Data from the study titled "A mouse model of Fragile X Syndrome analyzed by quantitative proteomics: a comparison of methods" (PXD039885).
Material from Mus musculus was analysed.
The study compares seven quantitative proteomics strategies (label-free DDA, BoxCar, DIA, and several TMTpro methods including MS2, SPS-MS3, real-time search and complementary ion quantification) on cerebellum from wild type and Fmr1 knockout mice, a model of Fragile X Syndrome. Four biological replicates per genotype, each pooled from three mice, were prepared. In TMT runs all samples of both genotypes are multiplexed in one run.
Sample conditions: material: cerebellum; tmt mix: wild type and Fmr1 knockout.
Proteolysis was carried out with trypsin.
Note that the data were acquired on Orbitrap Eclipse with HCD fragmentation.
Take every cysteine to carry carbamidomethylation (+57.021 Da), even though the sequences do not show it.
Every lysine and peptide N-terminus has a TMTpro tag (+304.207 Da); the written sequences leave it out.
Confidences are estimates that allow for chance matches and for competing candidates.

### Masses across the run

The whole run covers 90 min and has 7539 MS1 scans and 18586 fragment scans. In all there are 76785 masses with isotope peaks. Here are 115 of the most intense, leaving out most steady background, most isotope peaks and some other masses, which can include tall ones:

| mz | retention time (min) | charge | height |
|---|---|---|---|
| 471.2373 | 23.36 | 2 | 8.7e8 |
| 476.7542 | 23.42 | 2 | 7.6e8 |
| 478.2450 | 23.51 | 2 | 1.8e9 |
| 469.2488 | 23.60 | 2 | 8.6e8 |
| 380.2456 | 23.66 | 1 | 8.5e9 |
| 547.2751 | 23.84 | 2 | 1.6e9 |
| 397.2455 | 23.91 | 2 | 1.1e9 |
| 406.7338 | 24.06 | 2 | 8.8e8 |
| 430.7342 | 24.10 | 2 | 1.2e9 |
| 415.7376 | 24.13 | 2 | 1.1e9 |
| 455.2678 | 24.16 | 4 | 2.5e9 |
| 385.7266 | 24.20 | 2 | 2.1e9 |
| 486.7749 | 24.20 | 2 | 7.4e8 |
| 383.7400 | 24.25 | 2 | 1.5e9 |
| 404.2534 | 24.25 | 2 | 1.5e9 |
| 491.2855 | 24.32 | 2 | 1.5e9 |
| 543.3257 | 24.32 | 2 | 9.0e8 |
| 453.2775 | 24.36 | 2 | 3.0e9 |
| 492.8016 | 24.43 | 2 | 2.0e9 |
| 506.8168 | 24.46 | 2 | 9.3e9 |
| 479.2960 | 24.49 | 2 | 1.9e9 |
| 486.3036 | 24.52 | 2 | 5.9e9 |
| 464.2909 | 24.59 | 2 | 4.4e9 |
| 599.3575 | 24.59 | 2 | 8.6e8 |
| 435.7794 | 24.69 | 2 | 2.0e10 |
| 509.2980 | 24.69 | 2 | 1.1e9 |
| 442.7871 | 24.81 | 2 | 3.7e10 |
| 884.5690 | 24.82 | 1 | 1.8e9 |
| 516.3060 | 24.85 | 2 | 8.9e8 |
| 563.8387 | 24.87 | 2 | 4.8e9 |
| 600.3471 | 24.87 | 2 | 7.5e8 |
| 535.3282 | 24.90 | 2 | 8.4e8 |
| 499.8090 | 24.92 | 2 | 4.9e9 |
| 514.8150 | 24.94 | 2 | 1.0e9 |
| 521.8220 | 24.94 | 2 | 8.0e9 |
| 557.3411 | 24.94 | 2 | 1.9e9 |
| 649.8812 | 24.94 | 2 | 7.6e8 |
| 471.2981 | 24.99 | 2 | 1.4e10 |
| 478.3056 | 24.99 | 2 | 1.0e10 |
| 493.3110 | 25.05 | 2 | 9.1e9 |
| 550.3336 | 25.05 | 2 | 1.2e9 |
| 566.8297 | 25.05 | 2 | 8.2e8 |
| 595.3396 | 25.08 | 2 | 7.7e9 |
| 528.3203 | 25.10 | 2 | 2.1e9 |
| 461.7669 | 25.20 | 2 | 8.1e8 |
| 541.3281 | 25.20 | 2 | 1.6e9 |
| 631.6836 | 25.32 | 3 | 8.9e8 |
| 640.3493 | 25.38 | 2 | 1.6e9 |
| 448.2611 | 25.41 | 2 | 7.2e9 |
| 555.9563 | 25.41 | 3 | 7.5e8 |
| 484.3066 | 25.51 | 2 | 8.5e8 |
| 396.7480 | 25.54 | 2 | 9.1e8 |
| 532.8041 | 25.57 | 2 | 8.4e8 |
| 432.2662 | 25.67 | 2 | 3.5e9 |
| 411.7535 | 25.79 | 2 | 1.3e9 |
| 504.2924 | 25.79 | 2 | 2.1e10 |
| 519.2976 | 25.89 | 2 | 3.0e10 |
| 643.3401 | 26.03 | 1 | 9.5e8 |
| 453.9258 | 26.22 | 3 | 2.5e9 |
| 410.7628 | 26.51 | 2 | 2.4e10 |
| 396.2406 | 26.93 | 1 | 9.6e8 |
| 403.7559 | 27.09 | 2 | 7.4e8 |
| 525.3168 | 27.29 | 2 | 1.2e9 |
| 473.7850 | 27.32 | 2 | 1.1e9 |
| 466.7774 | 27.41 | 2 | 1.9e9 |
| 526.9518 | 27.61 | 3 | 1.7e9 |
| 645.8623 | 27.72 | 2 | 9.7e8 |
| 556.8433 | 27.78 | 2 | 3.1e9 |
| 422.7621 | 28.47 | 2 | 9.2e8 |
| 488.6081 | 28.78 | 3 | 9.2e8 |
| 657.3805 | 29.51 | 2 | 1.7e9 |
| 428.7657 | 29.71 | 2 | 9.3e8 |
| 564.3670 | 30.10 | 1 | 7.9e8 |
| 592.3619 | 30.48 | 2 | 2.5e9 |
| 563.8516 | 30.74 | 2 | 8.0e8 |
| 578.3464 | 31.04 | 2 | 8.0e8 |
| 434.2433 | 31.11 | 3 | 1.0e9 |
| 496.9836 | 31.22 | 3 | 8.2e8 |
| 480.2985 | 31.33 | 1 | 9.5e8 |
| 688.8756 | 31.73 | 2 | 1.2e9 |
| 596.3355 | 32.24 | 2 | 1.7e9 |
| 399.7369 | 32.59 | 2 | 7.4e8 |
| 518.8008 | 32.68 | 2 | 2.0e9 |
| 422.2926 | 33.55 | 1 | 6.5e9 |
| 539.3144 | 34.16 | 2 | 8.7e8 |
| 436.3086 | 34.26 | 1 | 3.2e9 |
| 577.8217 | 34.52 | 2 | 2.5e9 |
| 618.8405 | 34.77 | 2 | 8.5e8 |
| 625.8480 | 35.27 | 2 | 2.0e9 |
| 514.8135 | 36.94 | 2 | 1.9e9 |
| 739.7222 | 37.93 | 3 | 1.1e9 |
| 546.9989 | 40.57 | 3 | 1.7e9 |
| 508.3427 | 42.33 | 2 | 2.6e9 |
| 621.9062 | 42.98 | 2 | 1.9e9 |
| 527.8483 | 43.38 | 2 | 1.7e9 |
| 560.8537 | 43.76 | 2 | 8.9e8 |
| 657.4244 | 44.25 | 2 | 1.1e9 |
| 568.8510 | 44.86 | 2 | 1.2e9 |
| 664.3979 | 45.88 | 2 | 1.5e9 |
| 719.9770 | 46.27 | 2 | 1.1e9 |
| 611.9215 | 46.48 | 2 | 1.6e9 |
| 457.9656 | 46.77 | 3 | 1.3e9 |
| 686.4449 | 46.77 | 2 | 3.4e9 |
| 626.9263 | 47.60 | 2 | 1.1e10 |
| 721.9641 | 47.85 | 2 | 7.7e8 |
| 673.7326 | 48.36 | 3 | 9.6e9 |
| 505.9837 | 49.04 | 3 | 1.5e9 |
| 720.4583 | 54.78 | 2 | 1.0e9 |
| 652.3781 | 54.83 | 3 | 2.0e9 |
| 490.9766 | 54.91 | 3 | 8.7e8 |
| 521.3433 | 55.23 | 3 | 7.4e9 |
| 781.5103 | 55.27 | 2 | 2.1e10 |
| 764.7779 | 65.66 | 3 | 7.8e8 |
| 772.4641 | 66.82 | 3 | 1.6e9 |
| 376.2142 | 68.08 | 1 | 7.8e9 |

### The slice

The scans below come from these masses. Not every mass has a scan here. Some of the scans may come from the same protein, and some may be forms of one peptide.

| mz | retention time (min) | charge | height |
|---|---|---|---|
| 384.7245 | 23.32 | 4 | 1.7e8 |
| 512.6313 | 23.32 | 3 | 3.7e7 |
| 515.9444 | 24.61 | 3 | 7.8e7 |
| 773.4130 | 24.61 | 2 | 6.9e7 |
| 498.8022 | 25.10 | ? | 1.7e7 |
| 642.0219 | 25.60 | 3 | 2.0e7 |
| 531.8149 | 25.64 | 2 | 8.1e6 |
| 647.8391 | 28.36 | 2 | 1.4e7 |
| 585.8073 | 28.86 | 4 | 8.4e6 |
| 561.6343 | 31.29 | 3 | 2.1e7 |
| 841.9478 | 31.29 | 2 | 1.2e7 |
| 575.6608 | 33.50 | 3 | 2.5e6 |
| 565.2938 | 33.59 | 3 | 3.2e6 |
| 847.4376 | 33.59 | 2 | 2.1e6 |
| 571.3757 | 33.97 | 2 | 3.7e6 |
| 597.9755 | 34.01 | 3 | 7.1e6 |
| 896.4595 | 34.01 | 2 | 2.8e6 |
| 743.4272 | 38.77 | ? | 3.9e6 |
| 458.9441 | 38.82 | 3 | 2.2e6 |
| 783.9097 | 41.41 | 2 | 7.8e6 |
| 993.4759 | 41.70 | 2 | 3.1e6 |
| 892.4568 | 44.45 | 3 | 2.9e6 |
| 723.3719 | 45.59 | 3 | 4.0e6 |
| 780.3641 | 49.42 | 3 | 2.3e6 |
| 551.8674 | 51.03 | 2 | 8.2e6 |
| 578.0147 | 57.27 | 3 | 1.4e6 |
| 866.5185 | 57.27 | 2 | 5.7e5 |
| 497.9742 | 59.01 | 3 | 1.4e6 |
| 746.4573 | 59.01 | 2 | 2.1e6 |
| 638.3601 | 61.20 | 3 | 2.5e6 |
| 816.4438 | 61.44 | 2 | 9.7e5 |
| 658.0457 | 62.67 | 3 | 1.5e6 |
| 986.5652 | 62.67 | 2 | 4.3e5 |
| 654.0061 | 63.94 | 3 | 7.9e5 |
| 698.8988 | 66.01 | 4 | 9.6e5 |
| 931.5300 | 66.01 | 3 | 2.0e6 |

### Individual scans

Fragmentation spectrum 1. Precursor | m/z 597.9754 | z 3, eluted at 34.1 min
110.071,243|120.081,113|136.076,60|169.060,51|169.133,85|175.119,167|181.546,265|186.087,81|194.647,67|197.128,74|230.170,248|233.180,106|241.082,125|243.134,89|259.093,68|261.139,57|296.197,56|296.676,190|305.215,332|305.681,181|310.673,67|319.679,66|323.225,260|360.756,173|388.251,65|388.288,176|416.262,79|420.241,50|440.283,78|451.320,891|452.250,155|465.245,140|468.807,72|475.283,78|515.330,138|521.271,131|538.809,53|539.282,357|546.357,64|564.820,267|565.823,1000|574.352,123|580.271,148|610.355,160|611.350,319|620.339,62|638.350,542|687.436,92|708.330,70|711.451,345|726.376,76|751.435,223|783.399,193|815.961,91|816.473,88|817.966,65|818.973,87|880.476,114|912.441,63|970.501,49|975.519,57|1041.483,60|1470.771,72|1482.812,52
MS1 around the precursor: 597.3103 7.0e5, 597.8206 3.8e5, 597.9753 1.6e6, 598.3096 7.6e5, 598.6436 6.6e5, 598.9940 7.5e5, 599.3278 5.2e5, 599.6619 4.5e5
Peptide: M[+15.9949]SVIEEGDCK
Reliability: 99%
Peaks accounted for: cleaved tag 305.215; y1 451.320; b1 452.250; b2-CH4SO 475.283; b2-H2O 521.271; b2 539.282; b3-CH4SO 574.352; a3 610.355; y2 611.350; b3-H2O 620.339; b3 638.350; b4-CH4SO 687.436; y3 726.376; b4 751.435; y4 783.399; b5-CH4SO 816.473; b5 880.476; y5 912.441; y6 1041.483

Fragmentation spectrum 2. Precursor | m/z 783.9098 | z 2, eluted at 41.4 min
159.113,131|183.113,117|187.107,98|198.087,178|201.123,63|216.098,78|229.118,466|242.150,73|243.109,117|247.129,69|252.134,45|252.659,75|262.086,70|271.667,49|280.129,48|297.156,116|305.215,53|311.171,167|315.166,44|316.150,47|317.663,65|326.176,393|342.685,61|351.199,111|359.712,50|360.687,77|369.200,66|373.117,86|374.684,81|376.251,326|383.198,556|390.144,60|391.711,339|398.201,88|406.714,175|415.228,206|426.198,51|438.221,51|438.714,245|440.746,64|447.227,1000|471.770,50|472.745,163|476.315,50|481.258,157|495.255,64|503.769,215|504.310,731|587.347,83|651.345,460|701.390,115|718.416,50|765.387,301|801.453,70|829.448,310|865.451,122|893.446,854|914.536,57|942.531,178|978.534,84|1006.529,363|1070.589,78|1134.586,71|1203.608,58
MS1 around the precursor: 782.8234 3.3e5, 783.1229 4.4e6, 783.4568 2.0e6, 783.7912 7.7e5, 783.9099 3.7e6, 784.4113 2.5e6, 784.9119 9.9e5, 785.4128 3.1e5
Peptide: AQM[+15.9949]NQIQSVEV
Reliability: 99%
Peaks accounted for: y2-H2O 229.118; y2 247.129; internal QSV-H2O 297.156; cleaved tag 305.215; internal QSV 315.166; internal SVE 316.150; b1 376.251; internal QM[+15.9949]N 390.144; a2 476.315; b2 504.310; b3-CH4SO 587.347; b3 651.345; b4-CH4SO 701.390; b4 765.387; b5-CH4SO 829.448; a5 865.451; b5 893.446; b6-CH4SO 942.531; a6 978.534; b6 1006.529; b7-CH4SO 1070.589; b7 1134.586; b8-H2O 1203.608

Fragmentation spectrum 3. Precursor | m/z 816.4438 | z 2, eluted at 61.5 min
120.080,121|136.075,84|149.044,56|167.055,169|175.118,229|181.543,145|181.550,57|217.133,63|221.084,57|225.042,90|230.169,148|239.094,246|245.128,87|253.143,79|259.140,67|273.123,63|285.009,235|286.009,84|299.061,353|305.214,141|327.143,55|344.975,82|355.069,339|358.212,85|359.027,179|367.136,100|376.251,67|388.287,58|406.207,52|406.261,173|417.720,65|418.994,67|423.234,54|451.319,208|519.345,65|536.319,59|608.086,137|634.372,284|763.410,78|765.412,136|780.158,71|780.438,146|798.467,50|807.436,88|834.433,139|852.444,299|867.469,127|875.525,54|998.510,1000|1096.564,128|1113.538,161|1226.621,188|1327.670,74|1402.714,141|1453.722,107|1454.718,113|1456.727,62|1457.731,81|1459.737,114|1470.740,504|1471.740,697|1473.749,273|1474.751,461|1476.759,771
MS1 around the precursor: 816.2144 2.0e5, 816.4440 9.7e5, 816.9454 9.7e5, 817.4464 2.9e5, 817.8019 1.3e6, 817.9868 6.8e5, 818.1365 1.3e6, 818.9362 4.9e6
Peptide: TIDMSPFLFTR
Reliability: 99%
Peaks accounted for: Imm-F 120.080; y1 175.118; y2-NH3 259.140; cleaved tag 305.214; internal PFL 358.212; y3-NH3 406.207; b1 406.261; y3 423.234; b2 519.345; y4 536.319; b3 634.372; y6-NH3 763.410; b4 765.412; y6 780.438; precursor-H2O^2 807.436; b5-H2O 834.433; b5 852.444; y7 867.469; y8 998.510; b7 1096.564; y9 1113.538; y10 1226.621

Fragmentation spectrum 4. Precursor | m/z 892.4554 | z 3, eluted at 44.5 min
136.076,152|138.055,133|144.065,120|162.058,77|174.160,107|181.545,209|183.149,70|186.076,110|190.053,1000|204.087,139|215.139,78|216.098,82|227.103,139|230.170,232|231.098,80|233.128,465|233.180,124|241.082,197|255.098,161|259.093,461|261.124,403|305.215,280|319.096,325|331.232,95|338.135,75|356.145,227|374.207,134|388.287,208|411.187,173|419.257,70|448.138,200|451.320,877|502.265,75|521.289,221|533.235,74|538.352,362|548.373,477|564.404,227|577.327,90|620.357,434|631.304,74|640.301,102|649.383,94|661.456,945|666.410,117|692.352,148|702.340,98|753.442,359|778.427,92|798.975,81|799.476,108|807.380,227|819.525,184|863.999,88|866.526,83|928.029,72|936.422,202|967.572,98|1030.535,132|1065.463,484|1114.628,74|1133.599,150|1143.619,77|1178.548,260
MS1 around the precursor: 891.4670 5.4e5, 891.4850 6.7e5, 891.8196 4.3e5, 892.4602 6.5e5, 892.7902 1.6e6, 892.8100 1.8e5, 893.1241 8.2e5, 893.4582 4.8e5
Peptide: NSADDEELTNDSLTLSQSK
Reliability: 99%
Peaks accounted for: cleaved tag 305.215; b1 419.257; y1 451.320; y2 538.352; b3 577.327; y3-NH3 649.383; y3 666.410; b4 692.352; y4 753.442; b5 807.380; y5 866.526; b6 936.422; y6 967.572; b7 1065.463; b8 1178.548

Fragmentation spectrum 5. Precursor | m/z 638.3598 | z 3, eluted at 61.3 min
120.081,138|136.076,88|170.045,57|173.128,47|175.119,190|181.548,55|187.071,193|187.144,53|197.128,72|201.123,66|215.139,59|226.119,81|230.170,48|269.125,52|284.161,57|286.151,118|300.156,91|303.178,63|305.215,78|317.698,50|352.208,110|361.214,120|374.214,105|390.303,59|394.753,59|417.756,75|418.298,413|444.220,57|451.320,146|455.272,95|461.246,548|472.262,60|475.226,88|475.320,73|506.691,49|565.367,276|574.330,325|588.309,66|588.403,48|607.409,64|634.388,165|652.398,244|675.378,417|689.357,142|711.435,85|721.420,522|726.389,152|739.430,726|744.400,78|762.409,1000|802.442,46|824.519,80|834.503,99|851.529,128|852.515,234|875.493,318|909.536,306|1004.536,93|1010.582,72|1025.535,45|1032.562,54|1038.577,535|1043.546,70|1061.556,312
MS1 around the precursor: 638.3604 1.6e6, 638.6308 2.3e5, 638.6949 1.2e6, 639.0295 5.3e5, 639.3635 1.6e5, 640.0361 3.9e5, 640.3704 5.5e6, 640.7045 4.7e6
Peptide: LFSSLGELSTISAQR
Reliability: 99%
Peaks accounted for: Imm-F 120.081; internal SL-CO 173.128; y1 175.119; internal GE 187.071; internal TI-CO 187.144; internal TI-H2O 197.128; internal SL 201.123; internal TI 215.139; y2-NH3 286.151; internal LGE 300.156; y2 303.178; cleaved tag 305.215; y3 374.214; a1 390.303; b1 418.298; y4-NH3 444.220; y4 461.246; b2 565.367; y5 574.330; b3-H2O 634.388; b3 652.398; y6 675.378; a4 711.435; b4-H2O 721.420; b4 739.430; y7-H2O 744.400; y7 762.409; a5 824.519; b5-H2O 834.503; b5 852.515; y8 875.493; b6 909.536; y9 1004.536; a7 1010.582; b7 1038.577; y10-H2O 1043.546; y10 1061.556

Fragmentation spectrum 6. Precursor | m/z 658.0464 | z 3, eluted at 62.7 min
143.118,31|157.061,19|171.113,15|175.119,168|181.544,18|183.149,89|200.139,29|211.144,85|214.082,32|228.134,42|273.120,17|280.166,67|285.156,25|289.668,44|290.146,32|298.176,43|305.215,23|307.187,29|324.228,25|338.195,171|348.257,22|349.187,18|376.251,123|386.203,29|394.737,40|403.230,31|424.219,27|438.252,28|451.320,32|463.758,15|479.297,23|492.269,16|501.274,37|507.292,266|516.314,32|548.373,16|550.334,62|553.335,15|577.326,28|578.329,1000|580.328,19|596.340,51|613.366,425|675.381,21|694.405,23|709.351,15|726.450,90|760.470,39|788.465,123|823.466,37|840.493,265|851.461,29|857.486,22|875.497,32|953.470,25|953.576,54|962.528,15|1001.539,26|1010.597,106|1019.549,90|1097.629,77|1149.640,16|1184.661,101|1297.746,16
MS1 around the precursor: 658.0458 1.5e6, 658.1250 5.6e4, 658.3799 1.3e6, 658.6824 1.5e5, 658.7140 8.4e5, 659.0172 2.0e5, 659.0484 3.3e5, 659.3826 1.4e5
Peptide: AMAPLSSGINLPLLDR
Reliability: 99%
Peaks accounted for: internal GI-CO 143.118; internal GI 171.113; y1 175.119; internal PL-CO 183.149; internal IN-CO 200.139; internal PL 211.144; internal IN 228.134; y2-NH3 273.120; internal PLS-H2O 280.166; internal GIN 285.156; y2 290.146; internal PLS 298.176; cleaved tag 305.215; y5^2 307.187; internal LPL 324.228; a1 348.257; b1 376.251; y3-NH3 386.203; y3 403.230; a2 479.297; b2 507.292; y4 516.314; a3 550.334; b3 578.329; y5-NH3 596.340; y5 613.366; b4 675.381; y6 726.450; a5 760.470; b5 788.465; y7-NH3 823.466; y7 840.493; b6-H2O 857.486; b6 875.497; y8 953.576; b7 962.528; b8-H2O 1001.539; y9 1010.597; b8 1019.549; y10 1097.629; y11 1184.661; y12 1297.746

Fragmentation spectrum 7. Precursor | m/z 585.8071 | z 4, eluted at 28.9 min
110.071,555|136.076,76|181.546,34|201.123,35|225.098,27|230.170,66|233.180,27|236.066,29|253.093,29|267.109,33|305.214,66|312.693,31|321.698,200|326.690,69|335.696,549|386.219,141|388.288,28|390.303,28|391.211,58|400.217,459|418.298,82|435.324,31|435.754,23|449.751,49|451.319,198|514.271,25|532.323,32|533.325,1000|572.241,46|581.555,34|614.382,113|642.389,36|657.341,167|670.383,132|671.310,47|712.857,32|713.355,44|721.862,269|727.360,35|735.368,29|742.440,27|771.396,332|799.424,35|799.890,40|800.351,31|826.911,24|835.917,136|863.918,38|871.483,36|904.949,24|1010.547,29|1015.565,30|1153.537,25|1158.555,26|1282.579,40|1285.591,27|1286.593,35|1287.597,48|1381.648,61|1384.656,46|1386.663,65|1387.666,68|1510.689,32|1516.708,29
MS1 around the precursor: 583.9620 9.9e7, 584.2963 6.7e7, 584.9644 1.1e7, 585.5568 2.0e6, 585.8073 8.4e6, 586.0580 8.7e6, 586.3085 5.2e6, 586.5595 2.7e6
Peptide: LDHEVEGGRGDEQYK
Reliability: 99%
Peaks accounted for: Imm-H 110.071; Imm-Y 136.076; internal DH-CO 225.098; internal DH 253.093; internal HE 267.109; cleaved tag 305.214; b3-H2O^2 326.690; b3^2 335.696; a1 390.303; b4-H2O^2 391.211; b4^2 400.217; b1 418.298; b5^2 449.751; y1 451.319; b6^2 514.271; b2 533.325; precursor-NH3^4 581.555; y2 614.382; a3 642.389; y9^2 657.341; b3 670.383; y10-H2O^2 712.857; y10-NH3^2 713.355; y10^2 721.862; b11^2 735.368; y3 742.440; y11^2 771.396; b4 799.424; b12^2 799.890; y12-H2O^2 826.911; y12^2 835.917; b13^2 863.918; y4 871.483

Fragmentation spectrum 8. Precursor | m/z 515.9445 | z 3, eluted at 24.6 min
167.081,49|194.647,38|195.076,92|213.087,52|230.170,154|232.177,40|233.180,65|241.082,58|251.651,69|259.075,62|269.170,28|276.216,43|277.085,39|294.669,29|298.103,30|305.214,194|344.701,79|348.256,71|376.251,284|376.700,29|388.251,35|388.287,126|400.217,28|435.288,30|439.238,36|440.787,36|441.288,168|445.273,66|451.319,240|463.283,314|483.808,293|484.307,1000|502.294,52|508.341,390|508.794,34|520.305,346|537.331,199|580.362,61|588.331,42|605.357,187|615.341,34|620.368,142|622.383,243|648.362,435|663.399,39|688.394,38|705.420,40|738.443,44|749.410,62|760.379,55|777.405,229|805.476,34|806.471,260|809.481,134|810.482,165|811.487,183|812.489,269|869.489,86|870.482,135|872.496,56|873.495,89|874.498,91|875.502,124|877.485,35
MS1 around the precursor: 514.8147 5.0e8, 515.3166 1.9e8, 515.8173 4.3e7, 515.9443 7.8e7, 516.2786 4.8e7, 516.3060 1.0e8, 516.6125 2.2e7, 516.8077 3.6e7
Peptide: ASGQEM[+15.9949]NGK
Reliability: 99%
Peaks accounted for: cleaved tag 305.214; a1 348.256; b1 376.251; y4-NH3^2 376.700; a2 435.288; b2-H2O 445.273; y1 451.319; b2 463.283; b3-H2O 502.294; y2 508.341; b3 520.305; y3-NH3 605.357; a4 620.368; y3 622.383; b4 648.362; y4-CH4SO 705.420; a5 749.410; b5-NH3 760.379; b5 777.405

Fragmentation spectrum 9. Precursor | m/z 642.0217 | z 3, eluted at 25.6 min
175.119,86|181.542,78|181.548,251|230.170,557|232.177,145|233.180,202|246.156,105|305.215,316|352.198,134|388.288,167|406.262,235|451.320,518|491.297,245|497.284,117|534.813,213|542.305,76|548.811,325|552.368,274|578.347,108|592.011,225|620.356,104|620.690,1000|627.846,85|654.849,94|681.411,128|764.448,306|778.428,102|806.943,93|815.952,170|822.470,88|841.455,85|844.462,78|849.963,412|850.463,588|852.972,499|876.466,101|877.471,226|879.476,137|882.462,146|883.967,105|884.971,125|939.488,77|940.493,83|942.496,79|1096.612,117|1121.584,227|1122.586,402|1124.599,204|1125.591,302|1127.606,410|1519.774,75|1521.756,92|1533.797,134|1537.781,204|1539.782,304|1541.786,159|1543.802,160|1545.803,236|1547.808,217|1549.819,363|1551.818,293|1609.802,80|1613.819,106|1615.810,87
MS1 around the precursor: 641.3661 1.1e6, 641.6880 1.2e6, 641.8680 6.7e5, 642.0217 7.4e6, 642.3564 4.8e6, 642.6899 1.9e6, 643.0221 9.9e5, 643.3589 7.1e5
Peptide: KEDDM[+15.9949]ETK
Reliability: 90%
Peaks accounted for: cleaved tag 305.215; y1 451.320; b3^2 491.297; b4^2 548.811; y2 552.368; precursor-CH4SO^3 620.690; y3 681.411; y4-CH4SO 764.448; y5-CH4SO 879.476; b4 1096.612

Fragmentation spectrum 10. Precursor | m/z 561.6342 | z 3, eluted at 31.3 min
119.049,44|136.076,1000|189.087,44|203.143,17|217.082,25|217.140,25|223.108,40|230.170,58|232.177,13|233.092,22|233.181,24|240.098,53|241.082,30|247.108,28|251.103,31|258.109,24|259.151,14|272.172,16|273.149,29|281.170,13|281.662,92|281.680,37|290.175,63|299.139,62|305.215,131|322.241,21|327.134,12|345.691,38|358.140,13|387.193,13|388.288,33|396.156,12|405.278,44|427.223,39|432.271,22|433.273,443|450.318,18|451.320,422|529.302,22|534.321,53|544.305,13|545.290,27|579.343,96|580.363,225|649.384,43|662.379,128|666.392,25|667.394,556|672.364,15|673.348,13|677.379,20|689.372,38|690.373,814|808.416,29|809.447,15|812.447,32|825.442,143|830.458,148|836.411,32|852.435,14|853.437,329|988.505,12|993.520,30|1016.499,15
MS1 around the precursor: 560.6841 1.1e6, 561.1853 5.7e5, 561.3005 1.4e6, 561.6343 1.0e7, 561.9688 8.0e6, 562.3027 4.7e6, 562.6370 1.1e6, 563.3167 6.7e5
Peptide: QEQYYSEK
Reliability: 99%
Peaks accounted for: Imm-Y 136.076; internal SE-CO 189.087; internal SE 217.082; internal YS-CO 223.108; internal YS-H2O 233.092; internal EQ-H2O 240.098; internal YS 251.103; internal EQ 258.109; y2-H2O^2 281.680; internal YY-CO 299.139; cleaved tag 305.215; internal YY 327.134; a1 405.278; b1 433.273; y1 451.320; a2 534.321; b2-H2O 544.305; b2-NH3 545.290; y2 580.363; y3-H2O 649.384; a3 662.379; y3 667.394; b3-H2O 672.364; b3-NH3 673.348; b3 690.373; y4-H2O 812.447; a4 825.442; y4 830.458; b4-NH3 836.411; b4 853.437; a5 988.505; y5 993.520; b5 1016.499

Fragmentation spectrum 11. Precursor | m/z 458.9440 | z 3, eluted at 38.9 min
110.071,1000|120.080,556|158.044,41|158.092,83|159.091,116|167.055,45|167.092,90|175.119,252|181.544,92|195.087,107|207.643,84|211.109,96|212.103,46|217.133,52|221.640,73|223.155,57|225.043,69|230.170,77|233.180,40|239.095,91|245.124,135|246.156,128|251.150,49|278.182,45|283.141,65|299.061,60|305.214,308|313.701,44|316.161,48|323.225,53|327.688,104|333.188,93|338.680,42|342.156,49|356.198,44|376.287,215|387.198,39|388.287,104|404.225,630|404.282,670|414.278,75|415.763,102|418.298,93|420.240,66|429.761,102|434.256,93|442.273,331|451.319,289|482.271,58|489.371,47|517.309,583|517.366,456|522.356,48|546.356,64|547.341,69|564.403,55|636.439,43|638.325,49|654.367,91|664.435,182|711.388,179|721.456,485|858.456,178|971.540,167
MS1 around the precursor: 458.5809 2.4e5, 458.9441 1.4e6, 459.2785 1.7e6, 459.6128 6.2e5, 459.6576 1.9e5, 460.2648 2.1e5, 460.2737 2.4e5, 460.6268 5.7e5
Peptide: VIFGHLAASR
Reliability: 99%
Peaks accounted for: Imm-H 110.071; Imm-F 120.080; y1-NH3 158.092; internal GH-CO 167.092; y1 175.119; internal GH 195.087; internal HL-CO 223.155; y2-NH3 245.124; internal HL 251.150; cleaved tag 305.214; y3-NH3 316.161; y6^2 327.688; y3 333.188; internal FGH 342.156; y7^2 356.198; a1 376.287; y4-NH3 387.198; y4 404.225; b1 404.282; b5^2 429.761; a2 489.371; y5 517.309; b2 517.366; a3 636.439; y6 654.367; b3 664.435; y7 711.388; b4 721.456; y8 858.456; y9 971.540

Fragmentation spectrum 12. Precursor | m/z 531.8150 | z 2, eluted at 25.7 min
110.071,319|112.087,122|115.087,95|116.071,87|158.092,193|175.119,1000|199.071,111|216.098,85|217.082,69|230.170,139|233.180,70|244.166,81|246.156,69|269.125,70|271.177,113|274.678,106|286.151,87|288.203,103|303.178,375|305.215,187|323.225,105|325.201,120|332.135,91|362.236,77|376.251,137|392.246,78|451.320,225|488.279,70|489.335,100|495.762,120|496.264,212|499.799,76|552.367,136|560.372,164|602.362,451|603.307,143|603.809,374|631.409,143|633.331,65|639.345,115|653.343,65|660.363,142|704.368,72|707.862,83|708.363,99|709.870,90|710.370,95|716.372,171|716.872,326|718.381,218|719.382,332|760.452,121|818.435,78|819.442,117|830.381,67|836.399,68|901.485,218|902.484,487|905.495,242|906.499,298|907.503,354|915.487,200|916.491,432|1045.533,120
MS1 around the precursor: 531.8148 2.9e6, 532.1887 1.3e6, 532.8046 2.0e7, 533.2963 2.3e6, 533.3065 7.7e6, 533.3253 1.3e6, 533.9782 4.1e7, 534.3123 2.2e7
Peptide: AIAAEQR
Reliability: 98%
Peaks accounted for: Imm-R-NH3 112.087; y1-NH3 158.092; y1 175.119; y2-NH3 286.151; y2 303.178; cleaved tag 305.215; b1 376.251; b2 489.335; b3 560.372; b4 631.409; b5 760.452

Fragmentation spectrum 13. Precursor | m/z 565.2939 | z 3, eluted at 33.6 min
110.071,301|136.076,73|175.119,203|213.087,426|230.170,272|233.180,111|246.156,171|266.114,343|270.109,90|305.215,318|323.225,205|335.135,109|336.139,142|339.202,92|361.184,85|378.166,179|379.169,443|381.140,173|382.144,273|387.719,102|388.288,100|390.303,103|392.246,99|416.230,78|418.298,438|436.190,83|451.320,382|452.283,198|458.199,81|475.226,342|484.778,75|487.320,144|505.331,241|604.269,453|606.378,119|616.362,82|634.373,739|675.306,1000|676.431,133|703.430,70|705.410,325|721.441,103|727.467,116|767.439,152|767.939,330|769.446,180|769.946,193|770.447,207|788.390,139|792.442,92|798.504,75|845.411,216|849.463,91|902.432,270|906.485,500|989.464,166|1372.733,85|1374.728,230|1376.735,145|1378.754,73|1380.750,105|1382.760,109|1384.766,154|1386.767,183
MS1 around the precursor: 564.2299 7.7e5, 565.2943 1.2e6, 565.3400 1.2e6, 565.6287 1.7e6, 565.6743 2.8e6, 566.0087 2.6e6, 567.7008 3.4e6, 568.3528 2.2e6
Peptide: LSEASGGLAENGER
Reliability: 99%
Peaks accounted for: y1 175.119; cleaved tag 305.215; y3 361.184; a1 390.303; b1 418.298; y4-NH3 458.199; y4 475.226; b2-H2O 487.320; b2 505.331; y5 604.269; a3 606.378; b3-H2O 616.362; b3 634.373; y6 675.306; b4 705.410; y7 788.390; b5 792.442; y8 845.411; b6 849.463; y9 902.432; b7 906.485; y10 989.464

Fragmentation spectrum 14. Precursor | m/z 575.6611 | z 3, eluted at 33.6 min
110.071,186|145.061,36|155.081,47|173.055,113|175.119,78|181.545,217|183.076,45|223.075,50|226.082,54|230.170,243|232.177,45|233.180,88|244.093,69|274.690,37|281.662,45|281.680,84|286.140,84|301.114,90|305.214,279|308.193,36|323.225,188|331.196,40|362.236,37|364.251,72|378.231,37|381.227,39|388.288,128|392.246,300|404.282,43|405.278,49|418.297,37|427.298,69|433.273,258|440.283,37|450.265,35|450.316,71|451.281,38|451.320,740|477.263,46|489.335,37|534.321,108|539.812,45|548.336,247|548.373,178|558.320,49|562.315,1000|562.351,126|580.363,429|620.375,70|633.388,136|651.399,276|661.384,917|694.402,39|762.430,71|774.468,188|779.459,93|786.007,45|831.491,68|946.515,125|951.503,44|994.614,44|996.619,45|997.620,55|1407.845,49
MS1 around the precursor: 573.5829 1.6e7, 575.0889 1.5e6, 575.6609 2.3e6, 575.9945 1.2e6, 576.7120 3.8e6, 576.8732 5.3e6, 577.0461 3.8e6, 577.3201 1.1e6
Peptide: QEVIGDQAEK
Reliability: 99%
Peaks accounted for: internal GD-CO 145.061; internal GD 173.055; internal DQ 244.093; y2-H2O^2 281.680; internal IGD 286.140; internal GDQ 301.114; cleaved tag 305.214; y4-H2O^2 381.227; a1 405.278; b1 433.273; y1 451.320; a2 534.321; b2 562.315; y2-H2O 562.351; y2 580.363; a3 633.388; y3 651.399; b3 661.384; y4-NH3 762.430; b4 774.468; y4 779.459; b5 831.491; b6 946.515; y6 951.503

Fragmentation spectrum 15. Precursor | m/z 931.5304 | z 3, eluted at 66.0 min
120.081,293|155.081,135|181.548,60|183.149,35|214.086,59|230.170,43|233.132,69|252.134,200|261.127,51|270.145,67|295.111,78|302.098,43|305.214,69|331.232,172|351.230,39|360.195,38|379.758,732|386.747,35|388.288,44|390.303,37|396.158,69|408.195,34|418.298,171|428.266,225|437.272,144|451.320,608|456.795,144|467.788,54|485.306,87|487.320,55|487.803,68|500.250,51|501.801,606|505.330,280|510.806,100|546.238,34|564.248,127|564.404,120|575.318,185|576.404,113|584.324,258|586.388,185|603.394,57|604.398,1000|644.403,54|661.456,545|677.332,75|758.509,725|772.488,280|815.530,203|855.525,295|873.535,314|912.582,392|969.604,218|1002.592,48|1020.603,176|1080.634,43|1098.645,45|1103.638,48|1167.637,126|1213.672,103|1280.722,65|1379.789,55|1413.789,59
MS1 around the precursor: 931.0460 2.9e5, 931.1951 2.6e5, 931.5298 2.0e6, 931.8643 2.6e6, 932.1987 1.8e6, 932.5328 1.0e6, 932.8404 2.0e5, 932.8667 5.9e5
Peptide: LSVPATFM[+15.9949]LVSLDEGPGPPIK
Reliability: 99%
Peaks accounted for: Imm-F 120.081; internal GP 155.081; internal M[+15.9949]L-CO 233.132; internal PGP 252.134; internal M[+15.9949]L 261.127; internal PAT 270.145; internal FM[+15.9949] 295.111; internal DEG 302.098; cleaved tag 305.214; y3^2 331.232; internal M[+15.9949]LV 360.195; y4^2 379.758; a1 390.303; internal TFM[+15.9949] 396.158; internal FM[+15.9949]L 408.195; b1 418.298; y1 451.320; y6^2 456.795; y7^2 485.306; b2-H2O 487.320; b2 505.330; internal PATFM[+15.9949] 564.248; y2 564.404; a3 576.404; b3-H2O 586.388; b3 604.398; y3 661.456; internal PATFM[+15.9949]L 677.332; y4 758.509; b5 772.488; y5 815.530; b6-H2O 855.525; b6 873.535; y6 912.582; y7 969.604; b7-H2O 1002.592; b7 1020.603; y8-H2O 1080.634; y8 1098.645; b8-CH4SO 1103.638; b8 1167.637; y9 1213.672; b9 1280.722; b10 1379.789; y11 1413.789

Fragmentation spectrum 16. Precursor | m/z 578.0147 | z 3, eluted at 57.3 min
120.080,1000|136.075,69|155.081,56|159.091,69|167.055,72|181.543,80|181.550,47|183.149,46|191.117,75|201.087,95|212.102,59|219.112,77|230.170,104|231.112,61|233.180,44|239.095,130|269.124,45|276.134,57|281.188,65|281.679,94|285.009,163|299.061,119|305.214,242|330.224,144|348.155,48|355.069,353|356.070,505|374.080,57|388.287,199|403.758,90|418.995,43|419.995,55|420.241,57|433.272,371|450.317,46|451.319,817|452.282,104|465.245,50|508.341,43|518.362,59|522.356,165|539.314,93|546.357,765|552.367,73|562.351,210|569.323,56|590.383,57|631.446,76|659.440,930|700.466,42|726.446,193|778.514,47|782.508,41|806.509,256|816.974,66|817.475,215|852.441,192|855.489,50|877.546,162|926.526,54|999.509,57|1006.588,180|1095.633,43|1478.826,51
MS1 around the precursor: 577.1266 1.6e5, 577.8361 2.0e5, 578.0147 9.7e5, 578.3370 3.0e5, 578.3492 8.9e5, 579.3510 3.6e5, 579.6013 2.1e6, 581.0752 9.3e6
Peptide: QLLFAEFQK
Reliability: 99%
Peaks accounted for: Imm-F 120.080; internal FA-CO 191.117; internal AE 201.087; internal FA 219.112; internal FQ 276.134; y2-NH3^2 281.679; cleaved tag 305.214; internal FAE 348.155; b1 433.272; y1 451.319; a2 518.362; b2 546.357; y2-NH3 562.351; a3 631.446; b3 659.440; y3 726.446; a4 778.514; b4 806.509; y4 855.489; b5 877.546; y5 926.526; b6 1006.588

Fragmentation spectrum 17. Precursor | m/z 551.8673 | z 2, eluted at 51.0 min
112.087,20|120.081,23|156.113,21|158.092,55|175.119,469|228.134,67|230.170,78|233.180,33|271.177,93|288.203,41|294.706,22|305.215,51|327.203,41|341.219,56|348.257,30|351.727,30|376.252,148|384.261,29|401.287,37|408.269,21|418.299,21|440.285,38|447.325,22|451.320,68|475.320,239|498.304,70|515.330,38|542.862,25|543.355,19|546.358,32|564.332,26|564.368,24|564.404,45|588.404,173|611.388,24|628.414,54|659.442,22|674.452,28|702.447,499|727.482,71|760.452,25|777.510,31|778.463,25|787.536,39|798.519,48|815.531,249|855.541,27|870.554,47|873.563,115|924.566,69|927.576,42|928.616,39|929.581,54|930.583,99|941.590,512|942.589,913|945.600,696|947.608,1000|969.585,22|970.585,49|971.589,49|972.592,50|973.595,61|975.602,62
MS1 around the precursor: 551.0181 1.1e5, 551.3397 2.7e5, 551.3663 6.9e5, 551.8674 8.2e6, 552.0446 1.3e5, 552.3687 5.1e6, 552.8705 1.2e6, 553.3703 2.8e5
Peptide: AVLNLLR
Reliability: 90%
Also possible: AVINLLR, probability 10%
Mass alone cannot separate the I and L versions.
Peaks accounted for, taking the likeliest candidate: Imm-R-NH3 112.087; y1-NH3 158.092; y1 175.119; y2-NH3 271.177; y2 288.203; cleaved tag 305.215; internal VLN 327.203; internal LNL 341.219; a1 348.257; b1 376.252; y3-NH3 384.261; y3 401.287; internal VLNL 440.285; a2 447.325; b2 475.320; y4-NH3 498.304; y4 515.330; precursor-H2O^2 542.862; precursor-NH3^2 543.355; b3 588.404; y5-NH3 611.388; y5 628.414; a4 674.452; b4 702.447; y6 727.482; a5 787.536; b5 815.531; b6 928.616

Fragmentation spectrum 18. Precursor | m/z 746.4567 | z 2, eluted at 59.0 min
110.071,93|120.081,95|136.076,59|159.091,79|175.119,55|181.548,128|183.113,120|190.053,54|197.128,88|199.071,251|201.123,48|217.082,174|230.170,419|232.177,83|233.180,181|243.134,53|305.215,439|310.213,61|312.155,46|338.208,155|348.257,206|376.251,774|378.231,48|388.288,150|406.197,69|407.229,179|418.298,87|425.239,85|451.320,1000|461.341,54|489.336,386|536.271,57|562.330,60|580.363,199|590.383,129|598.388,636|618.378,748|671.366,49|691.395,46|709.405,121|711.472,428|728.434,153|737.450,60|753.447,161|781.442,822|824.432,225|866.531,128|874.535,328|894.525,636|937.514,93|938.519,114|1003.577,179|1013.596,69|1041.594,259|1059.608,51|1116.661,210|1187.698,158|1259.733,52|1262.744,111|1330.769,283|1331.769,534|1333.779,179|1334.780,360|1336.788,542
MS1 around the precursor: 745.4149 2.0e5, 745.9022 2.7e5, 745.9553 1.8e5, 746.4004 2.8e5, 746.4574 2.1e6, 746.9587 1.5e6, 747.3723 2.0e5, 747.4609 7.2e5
Peptide: ALEYIFK
Reliability: 90%
Also possible: ALEYLFK, probability 10%
Mass alone cannot separate the I and L versions.
Peaks accounted for, taking the likeliest candidate: Imm-F 120.081; Imm-Y 136.076; internal LE 243.134; cleaved tag 305.215; a1 348.257; b1 376.251; internal LEY 406.197; y1 451.320; a2 461.341; b2 489.336; a3 590.383; y2 598.388; b3 618.378; y3 711.472; precursor-H2O^2 737.450; a4 753.447; b4 781.442; a5 866.531; y4 874.535; b5 894.525; y5 1003.577; a6 1013.596; b6 1041.594; y6 1116.661

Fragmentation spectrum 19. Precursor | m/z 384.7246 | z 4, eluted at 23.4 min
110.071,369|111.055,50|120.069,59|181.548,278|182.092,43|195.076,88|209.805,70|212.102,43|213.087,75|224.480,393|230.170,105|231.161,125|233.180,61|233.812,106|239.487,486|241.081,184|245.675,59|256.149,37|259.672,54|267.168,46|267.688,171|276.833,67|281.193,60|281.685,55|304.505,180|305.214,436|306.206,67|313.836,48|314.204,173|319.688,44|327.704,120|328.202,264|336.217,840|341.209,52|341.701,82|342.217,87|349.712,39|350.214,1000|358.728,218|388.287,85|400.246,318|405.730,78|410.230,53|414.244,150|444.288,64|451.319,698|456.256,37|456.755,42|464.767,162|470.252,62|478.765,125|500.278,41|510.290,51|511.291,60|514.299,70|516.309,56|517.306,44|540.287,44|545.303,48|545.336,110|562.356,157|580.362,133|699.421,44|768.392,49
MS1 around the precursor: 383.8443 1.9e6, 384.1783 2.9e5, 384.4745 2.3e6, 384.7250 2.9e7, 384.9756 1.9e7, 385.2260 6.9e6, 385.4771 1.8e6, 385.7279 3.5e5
Peptide: RTHQEEK
Reliability: 98%
Peaks accounted for: Imm-H 110.071; b1^2 231.161; b3^3 233.812; b2^2 281.685; cleaved tag 305.214; b3-H2O^2 341.209; b3-NH3^2 341.701; b3^2 350.214; b4-NH3^2 405.730; y4-H2O^2 410.230; b4^2 414.244; y1 451.319; b5-NH3^2 470.252; b5^2 478.765; b2-NH3 545.336; y2 580.362; b3 699.421

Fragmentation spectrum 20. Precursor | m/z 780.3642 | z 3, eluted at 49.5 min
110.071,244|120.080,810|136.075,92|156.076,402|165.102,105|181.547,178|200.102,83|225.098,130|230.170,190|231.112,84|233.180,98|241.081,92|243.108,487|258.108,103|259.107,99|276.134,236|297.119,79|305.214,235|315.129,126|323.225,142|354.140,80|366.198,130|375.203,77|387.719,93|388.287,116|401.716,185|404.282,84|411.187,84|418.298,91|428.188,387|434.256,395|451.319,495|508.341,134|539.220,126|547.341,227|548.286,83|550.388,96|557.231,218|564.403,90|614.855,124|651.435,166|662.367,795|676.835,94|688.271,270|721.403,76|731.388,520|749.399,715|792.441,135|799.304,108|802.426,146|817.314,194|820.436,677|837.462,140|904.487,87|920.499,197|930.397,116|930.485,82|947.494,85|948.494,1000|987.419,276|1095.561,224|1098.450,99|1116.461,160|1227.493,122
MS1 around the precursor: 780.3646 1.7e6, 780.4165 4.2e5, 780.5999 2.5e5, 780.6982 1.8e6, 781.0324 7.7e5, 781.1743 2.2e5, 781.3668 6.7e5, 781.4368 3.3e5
Peptide: ELDSAQFQEGLEMEGQSH
Reliability: 99%
Peaks accounted for: Imm-H 110.071; Imm-F 120.080; y1 156.076; internal AQ 200.102; y2-H2O 225.098; y2 243.108; internal QE 258.108; internal QF 276.134; internal QEG-H2O 297.119; cleaved tag 305.214; internal QEG 315.129; y3-NH3 354.140; y4 428.188; b1 434.256; y5-H2O 539.220; b2 547.341; y5 557.231; b3 662.367; y6 688.271; a4 721.403; b4-H2O 731.388; b4 749.399; a5 792.441; y7-H2O 799.304; b5-H2O 802.426; y7 817.314; b5 820.436; a6 920.499; y8 930.397; b6-H2O 930.485; b6 948.494; y9 987.419; b7 1095.561; y10-H2O 1098.450; y10 1116.461; y11-NH3 1227.493

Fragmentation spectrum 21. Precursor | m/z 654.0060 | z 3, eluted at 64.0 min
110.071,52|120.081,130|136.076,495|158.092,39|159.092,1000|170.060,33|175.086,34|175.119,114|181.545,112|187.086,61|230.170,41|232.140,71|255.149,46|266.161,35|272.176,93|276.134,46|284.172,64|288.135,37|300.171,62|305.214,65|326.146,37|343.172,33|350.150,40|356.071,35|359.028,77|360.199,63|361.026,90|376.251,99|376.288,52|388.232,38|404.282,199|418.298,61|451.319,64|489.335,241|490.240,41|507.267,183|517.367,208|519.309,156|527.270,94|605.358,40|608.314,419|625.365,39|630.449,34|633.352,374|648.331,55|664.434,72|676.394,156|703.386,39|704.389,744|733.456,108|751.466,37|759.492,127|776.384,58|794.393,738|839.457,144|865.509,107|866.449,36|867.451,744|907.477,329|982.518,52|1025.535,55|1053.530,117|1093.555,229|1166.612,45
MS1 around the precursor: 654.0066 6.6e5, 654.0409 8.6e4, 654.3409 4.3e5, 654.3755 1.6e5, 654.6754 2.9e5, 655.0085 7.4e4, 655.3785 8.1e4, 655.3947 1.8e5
Peptide: VDNAYWLWTFQGR
Reliability: 99%
Peaks accounted for: Imm-F 120.081; Imm-Y 136.076; y1-NH3 158.092; Imm-W 159.092; y1 175.119; y2 232.140; internal WL-CO 272.176; internal FQ 276.134; internal WT 288.135; internal WL 300.171; cleaved tag 305.214; y3-NH3 343.172; internal YW 350.150; y3 360.199; a1 376.288; b1 404.282; y4-NH3 490.240; y4 507.267; b2 519.309; a3 605.358; y5 608.314; b3 633.352; precursor-NH3^3 648.331; a4 676.394; b4 704.389; y6-H2O 776.384; y6 794.393; a5 839.457; b5 867.451; y7 907.477; a6 1025.535; b6 1053.530; y8 1093.555; b7 1166.612

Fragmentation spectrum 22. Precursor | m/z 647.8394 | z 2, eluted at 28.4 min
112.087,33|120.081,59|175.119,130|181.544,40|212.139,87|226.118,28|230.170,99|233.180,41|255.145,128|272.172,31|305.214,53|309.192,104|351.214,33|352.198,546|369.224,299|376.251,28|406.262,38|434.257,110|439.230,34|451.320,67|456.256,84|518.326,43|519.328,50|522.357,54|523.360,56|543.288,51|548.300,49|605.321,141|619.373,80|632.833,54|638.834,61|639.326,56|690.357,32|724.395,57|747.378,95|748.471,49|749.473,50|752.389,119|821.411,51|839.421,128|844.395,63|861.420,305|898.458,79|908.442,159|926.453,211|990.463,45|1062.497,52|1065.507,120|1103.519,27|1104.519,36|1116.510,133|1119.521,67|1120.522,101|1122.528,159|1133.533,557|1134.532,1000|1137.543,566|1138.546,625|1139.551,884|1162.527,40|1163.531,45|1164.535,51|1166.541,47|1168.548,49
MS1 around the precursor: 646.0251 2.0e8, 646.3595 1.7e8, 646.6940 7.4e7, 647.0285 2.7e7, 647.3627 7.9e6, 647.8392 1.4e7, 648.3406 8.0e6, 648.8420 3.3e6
Peptide: ENGFSSPPR
Reliability: 99%
Peaks accounted for: Imm-R-NH3 112.087; Imm-F 120.081; y1 175.119; y2-NH3 255.145; y2 272.172; cleaved tag 305.214; y3-H2O 351.214; y3-NH3 352.198; y3 369.224; a1 406.262; b1 434.257; y4-NH3 439.230; y4 456.256; y5 543.288; b2 548.300; b3 605.321; precursor-H2O^2 638.834; precursor-NH3^2 639.326; y6 690.357; a4 724.395; y7 747.378; b4 752.389; b5-H2O 821.411; b5 839.421; y8-NH3 844.395; y8 861.420; a6 898.458; b6-H2O 908.442; b6 926.453

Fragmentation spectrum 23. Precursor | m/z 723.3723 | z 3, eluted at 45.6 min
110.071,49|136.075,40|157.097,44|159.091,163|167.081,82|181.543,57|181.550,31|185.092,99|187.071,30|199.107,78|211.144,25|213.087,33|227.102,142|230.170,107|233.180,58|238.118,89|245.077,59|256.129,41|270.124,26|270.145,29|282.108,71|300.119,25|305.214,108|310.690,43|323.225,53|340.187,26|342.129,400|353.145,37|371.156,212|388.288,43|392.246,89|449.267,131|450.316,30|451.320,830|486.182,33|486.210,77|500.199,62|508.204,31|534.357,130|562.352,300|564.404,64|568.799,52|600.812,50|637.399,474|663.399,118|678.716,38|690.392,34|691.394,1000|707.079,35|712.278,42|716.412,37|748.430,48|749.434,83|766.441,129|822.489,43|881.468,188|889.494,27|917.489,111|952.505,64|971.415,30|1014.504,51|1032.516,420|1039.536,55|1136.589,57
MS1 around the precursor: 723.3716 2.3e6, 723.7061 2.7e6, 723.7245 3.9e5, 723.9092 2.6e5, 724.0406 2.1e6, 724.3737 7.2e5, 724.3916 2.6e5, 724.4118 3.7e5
Peptide: SGLEPEDPSADEWK
Reliability: 99%
Peaks accounted for: internal PS-CO 157.097; Imm-W 159.091; internal PS-H2O 167.081; internal PS 185.092; internal AD 187.071; internal EP-CO 199.107; internal DP 213.087; internal EP 227.102; internal PSA-H2O 238.118; internal ED 245.077; internal PSA 256.129; internal DPS-H2O 282.108; internal DPS 300.119; cleaved tag 305.214; y2-NH3^2 310.690; internal LEP 340.187; internal PED 342.129; internal DPSA 371.156; b1 392.246; b2 449.267; y1 451.320; internal PSADE 500.199; a3 534.357; b3 562.352; y7^2 568.799; y2 637.399; a4 663.399; b4 691.394; y3-H2O 748.430; y3 766.441; y4 881.468; a6 889.494; b6 917.489; y5 952.505; b7-H2O 1014.504; b7 1032.516; y6 1039.536; y7 1136.589

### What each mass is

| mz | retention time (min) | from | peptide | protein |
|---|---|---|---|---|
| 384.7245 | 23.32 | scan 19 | RTHQEEK | Septin11 |
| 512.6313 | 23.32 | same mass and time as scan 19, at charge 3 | RTHQEEK | Septin11 |
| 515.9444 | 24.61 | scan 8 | ASGQEM[+15.9949]NGK | Tppp3 |
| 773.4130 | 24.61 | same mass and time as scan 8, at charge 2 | ASGQEM[+15.9949]NGK | Tppp3 |
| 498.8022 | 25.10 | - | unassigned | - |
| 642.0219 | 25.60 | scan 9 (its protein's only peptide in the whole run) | KEDDM[+15.9949]ETK | Ppme1 (rests on one peptide) |
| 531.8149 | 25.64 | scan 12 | AIAAEQR | Chd7 |
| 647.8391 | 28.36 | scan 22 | ENGFSSPPR | Top1 |
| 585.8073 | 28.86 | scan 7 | LDHEVEGGRGDEQYK | Dock1 |
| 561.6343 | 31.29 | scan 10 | QEQYYSEK | Plcb1 |
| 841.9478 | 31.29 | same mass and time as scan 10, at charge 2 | QEQYYSEK | Plcb1 |
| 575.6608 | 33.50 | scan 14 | QEVIGDQAEK | Chd7 (or a close relative) |
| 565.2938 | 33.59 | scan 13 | LSEASGGLAENGER | Zc3h15 |
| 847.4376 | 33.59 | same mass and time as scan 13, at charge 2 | LSEASGGLAENGER | Zc3h15 |
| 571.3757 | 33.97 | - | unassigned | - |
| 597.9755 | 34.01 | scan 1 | M[+15.9949]SVIEEGDCK | Pygb |
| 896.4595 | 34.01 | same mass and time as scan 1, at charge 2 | M[+15.9949]SVIEEGDCK | Pygb |
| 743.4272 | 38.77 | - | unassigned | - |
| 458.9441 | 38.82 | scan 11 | VIFGHLAASR | Usp9x |
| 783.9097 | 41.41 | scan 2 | AQM[+15.9949]NQIQSVEV | Ephb2 |
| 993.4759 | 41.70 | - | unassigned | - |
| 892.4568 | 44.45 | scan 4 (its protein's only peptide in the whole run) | NSADDEELTNDSLTLSQSK | Phf14 (rests on one peptide) |
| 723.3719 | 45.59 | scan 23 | SGLEPEDPSADEWK | Sorbs1 |
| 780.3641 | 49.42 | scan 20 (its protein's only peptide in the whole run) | ELDSAQFQEGLEMEGQSH | Tmem63c (rests on one peptide) |
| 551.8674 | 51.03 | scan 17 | AVLNLLR | Usp9x (or a close relative) |
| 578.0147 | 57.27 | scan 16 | QLLFAEFQK | Hdac5 |
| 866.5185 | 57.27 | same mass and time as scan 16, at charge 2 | QLLFAEFQK | Hdac5 |
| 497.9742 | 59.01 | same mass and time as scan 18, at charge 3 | ALEYIFK | Dock1 (or a close relative) |
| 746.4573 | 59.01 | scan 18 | ALEYIFK | Dock1 (or a close relative) |
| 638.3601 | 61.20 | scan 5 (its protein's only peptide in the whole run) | LFSSLGELSTISAQR | Shank3 (rests on one peptide) |
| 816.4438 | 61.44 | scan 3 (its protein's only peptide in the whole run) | TIDMSPFLFTR | Foxred1 (rests on one peptide) |
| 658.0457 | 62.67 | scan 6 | AMAPLSSGINLPLLDR | Ephb2 |
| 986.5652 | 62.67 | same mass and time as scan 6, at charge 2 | AMAPLSSGINLPLLDR | Ephb2 |
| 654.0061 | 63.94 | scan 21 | VDNAYWLWTFQGR | Eif3b |
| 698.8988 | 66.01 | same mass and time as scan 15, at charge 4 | LSVPATFM[+15.9949]LVSLDEGPGPPIK | Usp9x |
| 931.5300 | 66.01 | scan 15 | LSVPATFM[+15.9949]LVSLDEGPGPPIK | Usp9x |

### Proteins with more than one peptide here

- Scans 2 and 6: 2 peptides of Ephrin type-B receptor 2 (Ephb2, P54763). These scans cover residues 892-907 and 976-986 of its 986 residues.
- Scans 7 and 18: 2 peptides of Dedicator of cytokinesis protein 1 (Dock1, Q8BUR4). These scans cover residues 741-747 and 1132-1146 of its 1865 residues. 1 of the peptides could also come from a close relative.
- Scans 11, 15 and 17: 3 peptides of Ubiquitin carboxyl-terminal hydrolase 9X (Usp9x, P70398). These scans cover residues 1649-1658, 2159-2165 and 2199-2219 of its 2559 residues. 1 of the peptides could also come from a close relative.
- Scans 12 and 14: 2 peptides of Chromodomain-helicase-DNA-binding protein 7 (Chd7, A2AJK6). These scans cover residues 1740-1749 and 1818-1824 of its 2986 residues. 1 of the peptides could also come from a close relative.